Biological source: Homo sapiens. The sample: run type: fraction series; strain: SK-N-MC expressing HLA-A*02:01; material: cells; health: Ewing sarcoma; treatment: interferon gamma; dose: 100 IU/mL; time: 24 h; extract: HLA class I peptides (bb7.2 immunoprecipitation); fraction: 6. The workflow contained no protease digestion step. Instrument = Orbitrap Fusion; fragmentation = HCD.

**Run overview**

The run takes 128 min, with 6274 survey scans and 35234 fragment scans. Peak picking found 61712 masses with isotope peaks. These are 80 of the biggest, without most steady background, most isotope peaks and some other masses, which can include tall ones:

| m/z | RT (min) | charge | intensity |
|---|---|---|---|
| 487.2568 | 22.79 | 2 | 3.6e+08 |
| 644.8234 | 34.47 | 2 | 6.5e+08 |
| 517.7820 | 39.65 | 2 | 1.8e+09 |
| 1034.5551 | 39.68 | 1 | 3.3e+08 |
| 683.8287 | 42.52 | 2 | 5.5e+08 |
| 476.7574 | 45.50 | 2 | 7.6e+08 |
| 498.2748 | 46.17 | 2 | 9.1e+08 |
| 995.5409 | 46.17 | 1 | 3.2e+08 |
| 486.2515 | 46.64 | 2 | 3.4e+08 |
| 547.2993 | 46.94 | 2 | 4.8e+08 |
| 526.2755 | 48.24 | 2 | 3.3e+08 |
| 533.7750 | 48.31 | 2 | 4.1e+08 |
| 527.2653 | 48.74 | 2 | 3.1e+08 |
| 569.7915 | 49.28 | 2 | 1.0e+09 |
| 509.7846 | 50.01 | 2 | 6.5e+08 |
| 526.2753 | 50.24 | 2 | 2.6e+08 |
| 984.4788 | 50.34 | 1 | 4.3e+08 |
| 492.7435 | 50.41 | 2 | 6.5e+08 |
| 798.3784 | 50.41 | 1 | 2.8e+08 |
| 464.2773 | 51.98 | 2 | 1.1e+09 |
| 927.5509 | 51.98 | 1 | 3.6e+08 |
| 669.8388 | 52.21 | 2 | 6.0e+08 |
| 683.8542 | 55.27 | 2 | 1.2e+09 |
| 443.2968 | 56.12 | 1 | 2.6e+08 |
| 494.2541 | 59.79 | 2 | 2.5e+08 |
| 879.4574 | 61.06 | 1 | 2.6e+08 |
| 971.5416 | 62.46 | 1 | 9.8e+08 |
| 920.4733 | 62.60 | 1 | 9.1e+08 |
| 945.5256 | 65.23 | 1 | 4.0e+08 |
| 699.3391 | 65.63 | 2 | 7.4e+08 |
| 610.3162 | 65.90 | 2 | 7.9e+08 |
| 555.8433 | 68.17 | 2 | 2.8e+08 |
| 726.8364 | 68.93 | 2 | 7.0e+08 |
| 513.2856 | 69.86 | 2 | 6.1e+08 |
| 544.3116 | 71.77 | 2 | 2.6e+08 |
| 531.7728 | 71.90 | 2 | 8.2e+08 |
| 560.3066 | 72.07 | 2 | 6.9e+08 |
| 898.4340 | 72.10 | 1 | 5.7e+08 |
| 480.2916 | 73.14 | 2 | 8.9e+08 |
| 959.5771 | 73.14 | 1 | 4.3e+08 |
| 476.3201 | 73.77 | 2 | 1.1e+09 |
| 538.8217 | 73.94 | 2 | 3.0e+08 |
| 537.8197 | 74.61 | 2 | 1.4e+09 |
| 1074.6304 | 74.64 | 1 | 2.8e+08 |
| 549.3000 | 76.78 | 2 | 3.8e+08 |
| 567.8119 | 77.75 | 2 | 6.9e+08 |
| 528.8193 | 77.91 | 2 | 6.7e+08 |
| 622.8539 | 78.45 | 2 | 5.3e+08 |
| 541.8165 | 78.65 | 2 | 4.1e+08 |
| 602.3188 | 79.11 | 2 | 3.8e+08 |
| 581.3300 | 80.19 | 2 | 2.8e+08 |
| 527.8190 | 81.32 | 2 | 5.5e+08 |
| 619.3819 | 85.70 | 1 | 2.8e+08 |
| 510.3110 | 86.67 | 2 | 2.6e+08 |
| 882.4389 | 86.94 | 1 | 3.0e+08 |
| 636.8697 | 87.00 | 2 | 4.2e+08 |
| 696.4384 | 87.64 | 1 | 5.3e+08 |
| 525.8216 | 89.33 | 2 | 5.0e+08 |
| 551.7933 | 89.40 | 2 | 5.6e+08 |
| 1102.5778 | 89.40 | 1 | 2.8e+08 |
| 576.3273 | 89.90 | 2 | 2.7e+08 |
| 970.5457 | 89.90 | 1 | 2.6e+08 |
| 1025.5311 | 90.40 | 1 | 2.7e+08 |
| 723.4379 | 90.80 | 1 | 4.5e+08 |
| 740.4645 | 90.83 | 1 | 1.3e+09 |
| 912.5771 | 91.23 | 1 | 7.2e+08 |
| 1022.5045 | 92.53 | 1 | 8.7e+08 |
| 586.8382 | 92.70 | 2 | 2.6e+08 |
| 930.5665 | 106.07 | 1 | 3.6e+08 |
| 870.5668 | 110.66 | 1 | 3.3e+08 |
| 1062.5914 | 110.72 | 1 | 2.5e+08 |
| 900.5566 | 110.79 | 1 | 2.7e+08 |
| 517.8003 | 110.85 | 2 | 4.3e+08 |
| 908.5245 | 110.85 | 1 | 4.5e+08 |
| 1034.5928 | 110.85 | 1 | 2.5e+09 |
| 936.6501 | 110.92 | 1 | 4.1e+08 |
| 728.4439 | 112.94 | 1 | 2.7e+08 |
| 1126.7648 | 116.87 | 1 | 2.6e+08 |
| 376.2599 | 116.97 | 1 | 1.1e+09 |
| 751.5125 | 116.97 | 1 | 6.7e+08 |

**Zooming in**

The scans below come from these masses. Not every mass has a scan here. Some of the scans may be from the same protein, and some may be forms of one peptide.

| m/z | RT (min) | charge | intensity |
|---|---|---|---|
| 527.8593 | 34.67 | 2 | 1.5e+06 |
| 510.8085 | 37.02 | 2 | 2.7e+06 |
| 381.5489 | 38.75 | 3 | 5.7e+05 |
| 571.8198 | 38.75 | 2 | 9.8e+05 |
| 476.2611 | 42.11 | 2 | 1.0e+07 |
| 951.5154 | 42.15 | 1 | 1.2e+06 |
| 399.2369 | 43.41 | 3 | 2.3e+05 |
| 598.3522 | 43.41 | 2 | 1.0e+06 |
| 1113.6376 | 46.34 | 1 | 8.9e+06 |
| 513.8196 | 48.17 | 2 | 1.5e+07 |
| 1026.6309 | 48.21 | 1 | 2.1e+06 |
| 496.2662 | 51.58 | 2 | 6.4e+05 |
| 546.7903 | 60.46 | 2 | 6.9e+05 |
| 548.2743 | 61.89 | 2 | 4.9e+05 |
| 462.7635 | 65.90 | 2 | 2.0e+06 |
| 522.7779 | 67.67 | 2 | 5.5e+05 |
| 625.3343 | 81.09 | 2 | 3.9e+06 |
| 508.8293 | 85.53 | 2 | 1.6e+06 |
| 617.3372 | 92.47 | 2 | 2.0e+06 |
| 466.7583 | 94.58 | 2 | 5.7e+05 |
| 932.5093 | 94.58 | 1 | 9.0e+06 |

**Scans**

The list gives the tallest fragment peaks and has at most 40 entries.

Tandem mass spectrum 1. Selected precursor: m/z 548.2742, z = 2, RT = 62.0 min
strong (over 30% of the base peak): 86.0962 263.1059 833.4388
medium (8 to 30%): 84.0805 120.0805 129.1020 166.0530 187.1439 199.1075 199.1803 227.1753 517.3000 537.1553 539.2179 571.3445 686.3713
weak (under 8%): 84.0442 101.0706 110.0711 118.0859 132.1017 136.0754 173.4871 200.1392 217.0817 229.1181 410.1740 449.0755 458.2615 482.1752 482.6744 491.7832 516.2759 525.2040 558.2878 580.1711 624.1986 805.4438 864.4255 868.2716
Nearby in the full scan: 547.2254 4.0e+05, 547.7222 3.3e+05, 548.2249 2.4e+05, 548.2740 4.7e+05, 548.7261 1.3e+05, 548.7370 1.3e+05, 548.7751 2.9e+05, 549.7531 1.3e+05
Fragment ions: 166.0530 [y1] | 263.1059 [y2] | 410.1740 [y3] | 525.2040 [y4] | 458.2615 [b4] | 571.3445 [b5] | 686.3713 [b6] | 833.4388 [b7] | 199.1075 [y2-64] | 805.4438 [a7] | 516.2759 [prec-64^2] | 217.0817 [SE internal] | 229.1181 [ID internal] | 84.0442 [immonium E-18] | 84.0805 [immonium K-17] | 86.0962 [immonium L/I] | 120.0805 [immonium F]
Proposed sequence: KLSEIDFPM[Oxidation]
Certainty: very strong, 99%
Lower-ranked matches: none found

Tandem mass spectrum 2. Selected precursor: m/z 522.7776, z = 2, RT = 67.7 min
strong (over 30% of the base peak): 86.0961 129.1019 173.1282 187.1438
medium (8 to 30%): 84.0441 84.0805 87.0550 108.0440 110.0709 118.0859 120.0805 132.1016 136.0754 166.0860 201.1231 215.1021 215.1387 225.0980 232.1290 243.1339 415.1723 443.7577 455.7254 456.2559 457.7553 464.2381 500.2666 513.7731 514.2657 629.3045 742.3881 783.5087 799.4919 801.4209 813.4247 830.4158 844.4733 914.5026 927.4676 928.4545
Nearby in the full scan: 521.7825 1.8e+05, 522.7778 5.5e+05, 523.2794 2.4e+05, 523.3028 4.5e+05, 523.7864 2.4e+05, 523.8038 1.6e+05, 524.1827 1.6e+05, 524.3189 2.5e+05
Fragment ions: 118.0859 [y1] | 232.1290 [y2] | 629.3045 [b5] | 742.3881 [b6] | 813.4247 [b7] | 927.4676 [b8] | 464.2381 [b8^2] | 215.1021 [y2-17] | 455.7254 [b8-17^2] | 513.7731 [prec-18^2] | 514.2657 [prec-17^2] | 225.0980 [HS internal] | 84.0441 [immonium E-18] | 84.0805 [immonium K-17] | 86.0961 [immonium L/I] | 87.0550 [immonium N] | 110.0709 [immonium H] | 120.0805 [immonium F]
Proposed sequence: KHSEFLANV
Certainty: moderate, 65%
Lower-ranked matches: SIQNWIANV, very weak, 15%
More than one peptide fits the precursor and some of the fragments.

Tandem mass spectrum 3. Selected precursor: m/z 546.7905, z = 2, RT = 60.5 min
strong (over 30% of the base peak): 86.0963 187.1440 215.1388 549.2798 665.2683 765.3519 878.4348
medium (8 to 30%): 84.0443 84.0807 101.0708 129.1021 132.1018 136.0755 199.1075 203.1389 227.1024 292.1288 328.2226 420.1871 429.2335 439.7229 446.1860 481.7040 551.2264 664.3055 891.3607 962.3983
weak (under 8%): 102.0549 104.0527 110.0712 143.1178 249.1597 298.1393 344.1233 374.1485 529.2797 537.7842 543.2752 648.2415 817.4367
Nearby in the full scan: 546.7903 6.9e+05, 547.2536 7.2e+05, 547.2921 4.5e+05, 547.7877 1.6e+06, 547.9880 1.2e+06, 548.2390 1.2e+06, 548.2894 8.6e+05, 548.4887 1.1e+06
Fragment ions: 549.2798 [y5] | 664.3055 [y6] | 765.3519 [y7] | 878.4348 [y8] | 439.7229 [y8^2] | 215.1388 [b2] | 328.2226 [b3] | 187.1440 [a2] | 537.7842 [prec-18^2] | 86.0963 [immonium L/I] | 104.0527 [immonium M]
Proposed sequence: TLITDGMRSV
Certainty: strong, 90%
Lower-ranked matches: none found
Probably mixed in: YQQMNPEAL (2+), giving 132.1018 [y1] | 203.1389 [y2] | 292.1288 [b2] | 420.1871 [b3] | 429.2335 [y4] | 543.2752 [y5] | 551.2264 [b4] | 665.2683 [b5] | 891.3607 [b7] | 962.3983 [b8]

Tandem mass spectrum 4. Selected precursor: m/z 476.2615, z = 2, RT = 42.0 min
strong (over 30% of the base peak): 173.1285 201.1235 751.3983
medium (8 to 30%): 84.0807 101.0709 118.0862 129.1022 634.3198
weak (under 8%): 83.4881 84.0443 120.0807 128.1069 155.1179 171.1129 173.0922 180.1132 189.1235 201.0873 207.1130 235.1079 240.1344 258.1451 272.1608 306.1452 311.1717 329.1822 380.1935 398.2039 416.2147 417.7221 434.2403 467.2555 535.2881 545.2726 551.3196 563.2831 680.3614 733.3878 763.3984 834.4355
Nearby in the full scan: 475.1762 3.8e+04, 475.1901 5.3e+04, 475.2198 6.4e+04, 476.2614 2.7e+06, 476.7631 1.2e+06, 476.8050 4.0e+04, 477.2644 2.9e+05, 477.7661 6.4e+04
Fragment ions: 118.0862 [y1] | 189.1235 [y2] | 551.3196 [y5] | 680.3614 [y6] | 751.3983 [y7] | 201.1235 [b2] | 272.1608 [b3] | 763.3984 [b7] | 834.4355 [b8] | 417.7221 [b8^2] | 171.1129 [y2-18] | 733.3878 [y7-18] | 173.1285 [a2] | 467.2555 [prec-18^2] | 173.0922 [AE-28 internal] | 201.0873 [AE internal] | 207.1130 [SF-28 internal] | 235.1079 [SF internal] | 240.1344 [EK-18 internal] | 258.1451 [EK internal] | 306.1452 [SFA internal] | 311.1717 [AEK-18 internal] | 329.1822 [AEK internal] | 416.2147 [AEKS internal] | 434.2403 [KSFA internal] | 84.0443 [immonium E-18] | 84.0807 [immonium K-17] | 120.0807 [immonium F]
Proposed sequence: TVAEKSFAV
Certainty: very strong, 99%
Lower-ranked matches: none found

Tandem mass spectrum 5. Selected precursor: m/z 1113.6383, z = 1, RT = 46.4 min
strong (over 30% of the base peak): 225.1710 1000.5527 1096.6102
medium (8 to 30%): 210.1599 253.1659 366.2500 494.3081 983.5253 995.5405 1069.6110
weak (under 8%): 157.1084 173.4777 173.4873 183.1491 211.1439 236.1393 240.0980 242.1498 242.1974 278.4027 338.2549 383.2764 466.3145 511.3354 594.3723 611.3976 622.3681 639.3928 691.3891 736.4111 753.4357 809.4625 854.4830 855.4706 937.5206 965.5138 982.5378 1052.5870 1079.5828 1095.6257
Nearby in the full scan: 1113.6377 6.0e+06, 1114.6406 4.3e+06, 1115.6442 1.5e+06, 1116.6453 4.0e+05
Fragment ions: none made
Proposed sequence: not identified

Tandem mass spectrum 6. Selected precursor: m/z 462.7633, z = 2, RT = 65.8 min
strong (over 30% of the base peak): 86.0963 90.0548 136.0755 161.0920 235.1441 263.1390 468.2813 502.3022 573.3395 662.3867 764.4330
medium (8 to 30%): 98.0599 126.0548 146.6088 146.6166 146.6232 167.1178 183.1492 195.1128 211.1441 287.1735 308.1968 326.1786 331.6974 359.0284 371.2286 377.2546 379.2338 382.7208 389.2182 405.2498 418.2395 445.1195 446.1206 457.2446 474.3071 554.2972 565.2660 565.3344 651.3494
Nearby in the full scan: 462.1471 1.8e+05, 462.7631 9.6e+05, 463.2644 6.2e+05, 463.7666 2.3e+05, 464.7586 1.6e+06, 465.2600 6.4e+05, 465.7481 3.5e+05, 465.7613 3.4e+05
Fragment ions: 90.0548 [y1] | 161.0920 [y2] | 371.2286 [y4] | 468.2813 [y5] | 565.3344 [y6] | 662.3867 [y7] | 263.1390 [b2] | 457.2446 [b4] | 554.2972 [b5] | 651.3494 [b6] | 764.4330 [b7] | 235.1441 [a2] | 167.1178 [PP-28 internal] | 183.1492 [PL-28 internal] | 195.1128 [PP internal] | 211.1441 [PL internal] | 308.1968 [PPL internal] | 379.2338 [PPLA internal] | 389.2182 [PPPP internal] | 405.2498 [PPPL internal] | 502.3022 [PPPPL internal] | 573.3395 [PPPPLA internal] | 86.0963 [immonium L/I] | 136.0755 [immonium Y]
Proposed sequence: YVPPPPLAA
Certainty: very strong, 99%
Lower-ranked matches: none found

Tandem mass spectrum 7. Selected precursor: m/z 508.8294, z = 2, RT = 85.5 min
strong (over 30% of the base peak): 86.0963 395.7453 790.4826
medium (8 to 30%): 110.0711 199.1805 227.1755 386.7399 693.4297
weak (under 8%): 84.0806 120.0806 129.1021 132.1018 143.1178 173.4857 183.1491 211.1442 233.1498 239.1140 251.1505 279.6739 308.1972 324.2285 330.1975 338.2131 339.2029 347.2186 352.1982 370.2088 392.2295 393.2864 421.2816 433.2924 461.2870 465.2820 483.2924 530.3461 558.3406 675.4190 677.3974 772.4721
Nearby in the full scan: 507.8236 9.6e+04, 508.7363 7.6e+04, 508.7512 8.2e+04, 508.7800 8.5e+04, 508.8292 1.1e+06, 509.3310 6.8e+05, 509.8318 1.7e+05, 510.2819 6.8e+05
Fragment ions: 132.1018 [y1] | 233.1498 [y2] | 370.2088 [y3] | 483.2924 [y4] | 693.4297 [y6] | 347.2186 [y6^2] | 790.4826 [y7] | 395.7453 [y7^2] | 227.1755 [b2] | 324.2285 [b3] | 421.2816 [b4] | 352.1982 [y3-18] | 465.2820 [y4-18] | 675.4190 [y6-18] | 338.2131 [y6-18^2] | 772.4721 [y7-18] | 386.7399 [y7-18^2] | 199.1805 [a2] | 393.2864 [a4] | 183.1491 [LP-28 internal] | 211.1442 [LP internal] | 239.1140 [HT internal] | 251.1505 [LH internal] | 308.1972 [LPP internal] | 461.2870 [PLLH internal] | 558.3406 [PPLLH internal] | 86.0963 [immonium L/I] | 110.0711 [immonium H]
Proposed sequence: LLPPLLHTL
Certainty: very strong, 99%
Lower-ranked matches: none found

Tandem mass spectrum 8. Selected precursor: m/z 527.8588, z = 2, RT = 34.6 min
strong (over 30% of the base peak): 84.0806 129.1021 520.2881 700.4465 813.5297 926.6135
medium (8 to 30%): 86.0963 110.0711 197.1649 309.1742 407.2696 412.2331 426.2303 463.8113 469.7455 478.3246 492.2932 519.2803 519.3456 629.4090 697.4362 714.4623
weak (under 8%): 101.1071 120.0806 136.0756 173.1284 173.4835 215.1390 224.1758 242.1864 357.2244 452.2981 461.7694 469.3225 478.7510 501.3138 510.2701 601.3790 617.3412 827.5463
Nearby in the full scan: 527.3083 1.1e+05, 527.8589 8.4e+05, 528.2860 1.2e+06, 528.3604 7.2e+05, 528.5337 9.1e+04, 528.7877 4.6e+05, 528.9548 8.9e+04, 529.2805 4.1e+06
Fragment ions: 501.3138 [y4] | 629.4090 [y5] | 700.4465 [y6] | 813.5297 [y7] | 407.2696 [y7^2] | 926.6135 [y8] | 463.8113 [y8^2] | 242.1864 [b2] | 469.3225 [b8^2] | 224.1758 [b2-18] | 101.1071 [a1] | 519.3456 [prec-17^2] | 84.0806 [immonium K-17] | 86.0963 [immonium L/I]
Proposed sequence: KILAKRINV
Certainty: very strong, 99%
Lower-ranked matches: none found

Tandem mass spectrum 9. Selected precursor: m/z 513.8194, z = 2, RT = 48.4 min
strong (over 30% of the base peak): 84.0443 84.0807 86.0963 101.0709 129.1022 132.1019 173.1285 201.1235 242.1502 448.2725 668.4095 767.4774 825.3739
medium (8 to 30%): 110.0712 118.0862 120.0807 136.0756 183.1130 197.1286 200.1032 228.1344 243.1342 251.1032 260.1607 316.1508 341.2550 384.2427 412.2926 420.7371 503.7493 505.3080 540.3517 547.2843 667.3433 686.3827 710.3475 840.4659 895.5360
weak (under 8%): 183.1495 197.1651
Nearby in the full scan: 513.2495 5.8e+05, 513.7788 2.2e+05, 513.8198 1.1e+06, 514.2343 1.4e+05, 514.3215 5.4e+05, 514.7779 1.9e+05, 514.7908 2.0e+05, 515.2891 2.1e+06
Fragment ions: 132.1019 [y1] | 260.1607 [y2] | 686.3827 [y6] | 341.2550 [b3] | 412.2926 [b4] | 540.3517 [b5] | 668.4095 [b6] | 767.4774 [b7] | 384.2427 [b7^2] | 895.5360 [b8] | 448.2725 [b8^2] | 242.1502 [y2-18] | 243.1342 [y2-17] | 505.3080 [prec-17^2] | 200.1032 [AQ internal] | 228.1344 [QV internal] | 84.0443 [immonium Q-17] | 84.0807 [immonium K-17] | 86.0963 [immonium L/I] | 101.0709 [immonium Q]
Proposed sequence: KVIAQQVQL
Certainty: very strong, 99%
Lower-ranked matches: none found

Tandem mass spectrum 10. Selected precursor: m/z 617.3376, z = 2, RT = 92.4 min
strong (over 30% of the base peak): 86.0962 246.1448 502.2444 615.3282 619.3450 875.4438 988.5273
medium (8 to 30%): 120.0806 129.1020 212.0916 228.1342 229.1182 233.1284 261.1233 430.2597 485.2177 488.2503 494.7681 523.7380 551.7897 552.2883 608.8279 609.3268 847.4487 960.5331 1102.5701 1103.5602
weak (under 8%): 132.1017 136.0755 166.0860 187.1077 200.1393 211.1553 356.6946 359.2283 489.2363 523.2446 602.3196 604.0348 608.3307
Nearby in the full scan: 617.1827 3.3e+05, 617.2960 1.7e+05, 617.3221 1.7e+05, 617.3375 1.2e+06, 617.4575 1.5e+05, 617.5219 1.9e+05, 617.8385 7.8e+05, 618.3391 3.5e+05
Fragment ions: 132.1017 [y1] | 246.1448 [y2] | 359.2283 [y3] | 619.3450 [y5] | 847.4487 [y7] | 502.2444 [b4] | 615.3282 [b5] | 356.6946 [b6^2] | 875.4438 [b7] | 988.5273 [b8] | 494.7681 [b8^2] | 1102.5701 [b9] | 551.7897 [b9^2] | 228.1342 [y2-18] | 229.1182 [y2-17] | 602.3196 [y5-17] | 485.2177 [b4-17] | 960.5331 [a8] | 608.3307 [prec-18^2] | 608.8279 [prec-17^2] | 233.1284 [PY-28 internal] | 261.1233 [PY internal] | 488.2503 [PYLN internal] | 489.2363 [DIPY internal] | 86.0962 [immonium L/I] | 136.0755 [immonium Y] | 609.3268 [prec-17^2 13C]
Proposed sequence: RVMDIPYLNL
Certainty: very strong, 99%
Lower-ranked matches: none found

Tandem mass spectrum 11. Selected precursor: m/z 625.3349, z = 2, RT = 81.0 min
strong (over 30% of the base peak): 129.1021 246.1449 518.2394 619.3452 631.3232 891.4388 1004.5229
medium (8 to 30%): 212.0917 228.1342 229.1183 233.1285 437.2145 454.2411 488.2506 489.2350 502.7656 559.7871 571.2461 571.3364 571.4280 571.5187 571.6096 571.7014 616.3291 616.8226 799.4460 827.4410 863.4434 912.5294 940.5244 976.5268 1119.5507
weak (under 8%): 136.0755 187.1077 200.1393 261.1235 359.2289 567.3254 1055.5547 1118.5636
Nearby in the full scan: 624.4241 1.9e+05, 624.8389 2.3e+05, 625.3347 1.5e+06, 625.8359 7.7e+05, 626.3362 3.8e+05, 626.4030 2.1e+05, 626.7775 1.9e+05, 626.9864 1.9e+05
Compared with scan 10, this peptide measures about 15.99 Da heavier. Recurring here: that scan's y2, y3 and y5. Shifted by that mass, divided by the ion's charge: that scan's b4 to 518.2394, b5 to 631.3232, b7 to 891.4388, b8 to 1004.5229, b8^2 to 502.7656.
Fragment ions: 246.1449 [y2] | 359.2289 [y3] | 619.3452 [y5] | 518.2394 [b4] | 631.3232 [b5] | 891.4388 [b7] | 1004.5229 [b8] | 502.7656 [b8^2] | 1118.5636 [b9] | 559.7871 [b9^2] | 228.1342 [y2-18] | 229.1183 [y2-17] | 454.2411 [b4-64] | 567.3254 [b5-64] | 827.4410 [b7-64] | 437.2145 [b7-18^2] | 940.5244 [b8-64] | 863.4434 [a7] | 976.5268 [a8] | 616.3291 [prec-18^2] | 616.8226 [prec-17^2] | 233.1285 [PY-28 internal] | 261.1235 [PY internal] | 488.2506 [PYLN internal] | 489.2350 [DIPY internal] | 136.0755 [immonium Y]
Proposed sequence: RVM[Oxidation]DIPYLNL
Certainty: very strong, 99%
Lower-ranked matches: none found

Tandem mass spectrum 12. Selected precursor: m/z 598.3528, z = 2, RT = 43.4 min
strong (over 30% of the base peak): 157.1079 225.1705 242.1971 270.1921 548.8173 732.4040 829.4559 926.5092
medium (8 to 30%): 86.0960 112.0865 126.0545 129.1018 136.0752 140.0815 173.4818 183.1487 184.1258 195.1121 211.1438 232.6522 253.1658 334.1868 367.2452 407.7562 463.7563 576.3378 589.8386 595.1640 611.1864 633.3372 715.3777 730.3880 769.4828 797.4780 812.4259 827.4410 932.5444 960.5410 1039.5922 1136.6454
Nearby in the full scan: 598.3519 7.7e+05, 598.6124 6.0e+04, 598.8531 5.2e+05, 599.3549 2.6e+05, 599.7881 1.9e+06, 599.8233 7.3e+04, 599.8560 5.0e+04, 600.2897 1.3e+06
Fragment ions: 732.4040 [y6] | 829.4559 [y7] | 926.5092 [y8] | 463.7563 [y8^2] | 1039.5922 [y9] | 270.1921 [b2] | 367.2452 [b3] | 407.7562 [b7^2] | 715.3777 [y6-17] | 812.4259 [y7-17] | 253.1658 [b2-17] | 797.4780 [b7-17] | 960.5410 [b8-17] | 242.1971 [a2] | 589.8386 [prec-17^2] | 183.1487 [LP-28 internal] | 195.1121 [PP internal] | 211.1438 [LP internal] | 86.0960 [immonium L/I] | 112.0865 [immonium R-17] | 136.0752 [immonium Y]
Proposed sequence: RLPPPPRYTV
Certainty: very strong, 99%
Lower-ranked matches: none found

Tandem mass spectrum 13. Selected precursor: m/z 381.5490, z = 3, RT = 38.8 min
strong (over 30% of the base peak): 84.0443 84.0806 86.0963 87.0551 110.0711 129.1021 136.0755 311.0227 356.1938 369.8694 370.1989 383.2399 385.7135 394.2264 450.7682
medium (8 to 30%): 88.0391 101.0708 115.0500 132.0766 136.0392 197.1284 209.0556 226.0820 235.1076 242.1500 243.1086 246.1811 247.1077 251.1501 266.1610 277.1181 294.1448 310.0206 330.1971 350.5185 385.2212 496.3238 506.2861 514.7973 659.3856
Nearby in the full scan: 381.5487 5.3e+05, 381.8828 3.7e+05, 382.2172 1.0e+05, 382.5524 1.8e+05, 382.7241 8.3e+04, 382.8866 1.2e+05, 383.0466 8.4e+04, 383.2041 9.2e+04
Fragment ions: 246.1811 [y2] | 383.2399 [y3] | 496.3238 [y4] | 659.3856 [y5] | 330.1971 [y5^2] | 394.2264 [y6^2] | 450.7682 [y7^2] | 514.7973 [y8^2] | 243.1086 [b2] | 356.1938 [b3] | 385.7135 [y6-17^2] | 506.2861 [y8-17^2] | 226.0820 [b2-17] | 87.0551 [a1] | 242.1500 [QL internal] | 251.1501 [LH internal] | 266.1610 [HK internal] | 84.0443 [immonium Q-17] | 84.0806 [immonium K-17] | 86.0963 [immonium L/I] | 101.0708 [immonium Q] | 110.0711 [immonium H] | 136.0755 [immonium Y]
Proposed sequence: NQLQYLHKV
Certainty: very strong, 99%
Lower-ranked matches: none found

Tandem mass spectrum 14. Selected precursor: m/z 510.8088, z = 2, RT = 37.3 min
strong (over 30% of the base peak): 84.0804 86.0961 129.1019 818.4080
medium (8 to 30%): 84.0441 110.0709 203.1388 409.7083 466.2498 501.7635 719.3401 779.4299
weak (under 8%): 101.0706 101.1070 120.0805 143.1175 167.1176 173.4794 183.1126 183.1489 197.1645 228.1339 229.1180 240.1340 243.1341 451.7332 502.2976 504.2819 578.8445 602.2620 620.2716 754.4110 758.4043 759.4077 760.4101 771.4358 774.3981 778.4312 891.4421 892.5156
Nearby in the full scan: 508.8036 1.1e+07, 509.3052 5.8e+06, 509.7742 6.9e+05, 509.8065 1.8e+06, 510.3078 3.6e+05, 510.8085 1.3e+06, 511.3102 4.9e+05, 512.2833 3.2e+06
Fragment ions: 779.4299 [y7] | 892.5156 [y8] | 504.2819 [b4] | 101.1070 [a1] | 502.2976 [prec-17^2] | 84.0804 [immonium K-17] | 86.0961 [immonium L/I] | 120.0805 [immonium F]
Proposed sequence: KLDFKSLAV
Certainty: weak, 50%
Lower-ranked matches: KLKEYGALV, very weak, 15%
More than one peptide fits the precursor and some of the fragments.

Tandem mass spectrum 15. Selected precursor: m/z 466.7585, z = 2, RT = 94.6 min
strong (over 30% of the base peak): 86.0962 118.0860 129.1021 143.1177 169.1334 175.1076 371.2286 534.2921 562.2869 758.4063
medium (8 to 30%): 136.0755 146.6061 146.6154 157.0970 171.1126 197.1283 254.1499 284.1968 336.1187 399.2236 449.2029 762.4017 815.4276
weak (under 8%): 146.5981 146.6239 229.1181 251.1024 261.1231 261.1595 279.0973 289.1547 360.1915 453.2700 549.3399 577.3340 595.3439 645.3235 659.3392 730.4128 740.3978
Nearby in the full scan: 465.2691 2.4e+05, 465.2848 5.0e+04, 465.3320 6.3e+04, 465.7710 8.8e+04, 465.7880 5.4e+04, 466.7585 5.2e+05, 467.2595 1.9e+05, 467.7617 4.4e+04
Fragment ions: 118.0860 [y1] | 175.1076 [y2] | 371.2286 [y4] | 534.2921 [y5] | 762.4017 [y7] | 171.1126 [b2] | 284.1968 [b3] | 399.2236 [b4] | 562.2869 [b5] | 659.3392 [b6] | 758.4063 [b7] | 815.4276 [b8] | 157.0970 [y2-18] | 740.3978 [b7-18] | 143.1177 [a2] | 730.4128 [a7] | 169.1334 [PV-28 internal] | 197.1283 [PV internal] | 229.1181 [LD internal] | 251.1024 [DY-28 internal] | 254.1499 [PVG internal] | 261.1231 [YP internal] | 279.0973 [DY internal] | 360.1915 [YPV internal] | 86.0962 [immonium L/I] | 136.0755 [immonium Y]
Proposed sequence: GLLDYPVGV
Certainty: very strong, 99%
Lower-ranked matches: none found

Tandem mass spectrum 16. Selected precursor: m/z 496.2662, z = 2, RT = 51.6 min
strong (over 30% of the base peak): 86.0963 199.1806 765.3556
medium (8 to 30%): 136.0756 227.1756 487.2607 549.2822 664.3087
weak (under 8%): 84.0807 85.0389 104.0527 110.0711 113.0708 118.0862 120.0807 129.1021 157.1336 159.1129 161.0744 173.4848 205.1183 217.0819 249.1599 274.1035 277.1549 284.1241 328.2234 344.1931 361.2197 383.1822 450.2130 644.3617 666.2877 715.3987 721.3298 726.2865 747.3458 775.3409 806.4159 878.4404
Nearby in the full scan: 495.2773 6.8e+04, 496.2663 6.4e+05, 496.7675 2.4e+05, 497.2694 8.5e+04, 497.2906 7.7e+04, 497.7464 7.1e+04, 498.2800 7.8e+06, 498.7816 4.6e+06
Against scan 3, this peptide measures about 101.05 Da lighter. The peaks in common include scan 3's y5, y6, y7 and y8. Shifted by that mass: scan 3's b3 to 227.1756 (b2 here).
Fragment ions: 118.0862 [y1] | 205.1183 [y2] | 361.2197 [y3] | 549.2822 [y5] | 664.3087 [y6] | 765.3556 [y7] | 383.1822 [y7^2] | 878.4404 [y8] | 227.1756 [b2] | 328.2234 [b3] | 344.1931 [y3-17] | 747.3458 [y7-18] | 199.1806 [a2] | 487.2607 [prec-18^2] | 217.0819 [TD internal] | 274.1035 [TDG internal] | 86.0963 [immonium L/I] | 104.0527 [immonium M]
Proposed sequence: LITDGMRSV
Certainty: very strong, 99%
Lower-ranked matches: none found

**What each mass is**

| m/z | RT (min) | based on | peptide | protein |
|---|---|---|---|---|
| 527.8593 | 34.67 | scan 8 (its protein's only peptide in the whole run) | KILAKRINV | RPL21 (rests on one peptide) |
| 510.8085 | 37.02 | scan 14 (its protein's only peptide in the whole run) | KLDFKSLAV (uncertain) | FAM151B, if the peptide is right (rests on one peptide) |
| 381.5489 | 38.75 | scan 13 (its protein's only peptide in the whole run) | NQLQYLHKV | BRD2 (rests on one peptide) |
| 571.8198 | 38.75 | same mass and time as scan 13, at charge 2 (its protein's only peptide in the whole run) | NQLQYLHKV | BRD2 (rests on one peptide) |
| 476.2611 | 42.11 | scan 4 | TVAEKSFAV | IPO4 |
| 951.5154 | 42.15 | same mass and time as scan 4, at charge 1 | TVAEKSFAV | IPO4 |
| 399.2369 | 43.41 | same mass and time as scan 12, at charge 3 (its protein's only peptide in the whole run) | RLPPPPRYTV | LETM1 (rests on one peptide) |
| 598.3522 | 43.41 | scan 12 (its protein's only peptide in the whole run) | RLPPPPRYTV | LETM1 (rests on one peptide) |
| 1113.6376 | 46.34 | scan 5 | unlabelled | - |
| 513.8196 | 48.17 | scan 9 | KVIAQQVQL | TFAP4 |
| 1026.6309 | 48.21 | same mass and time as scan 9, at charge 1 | KVIAQQVQL | TFAP4 |
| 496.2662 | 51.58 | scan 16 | LITDGMRSV | CPSF1 |
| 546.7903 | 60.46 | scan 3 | TLITDGMRSV | CPSF1 |
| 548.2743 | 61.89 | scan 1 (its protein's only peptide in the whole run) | KLSEIDFPM[Oxidation] | BRD10 (rests on one peptide) |
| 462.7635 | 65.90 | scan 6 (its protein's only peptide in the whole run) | YVPPPPLAA | HOXD9 (rests on one peptide) |
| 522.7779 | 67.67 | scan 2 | KHSEFLANV (uncertain) | - |
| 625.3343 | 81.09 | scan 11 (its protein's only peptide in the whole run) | RVM[Oxidation]DIPYLNL | PARN (rests on one peptide) |
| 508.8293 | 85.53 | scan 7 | LLPPLLHTL | IPO4 |
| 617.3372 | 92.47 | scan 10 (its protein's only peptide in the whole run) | RVMDIPYLNL | PARN (rests on one peptide) |
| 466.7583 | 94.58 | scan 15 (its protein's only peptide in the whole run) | GLLDYPVGV | STOX1 (rests on one peptide) |
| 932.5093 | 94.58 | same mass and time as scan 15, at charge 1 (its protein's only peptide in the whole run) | GLLDYPVGV | STOX1 (rests on one peptide) |

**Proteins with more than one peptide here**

- Scans 3 and 16: 2 peptides of Cleavage and polyadenylation specificity factor subunit 1 (CPSF1, Q10570). These scans cover residues 348-357 of its 1443 residues.
- Scans 4 and 7: 2 peptides of Importin-4 (IPO4, Q8TEX9). These scans cover residues 287-295 and 871-879 of its 1081 residues.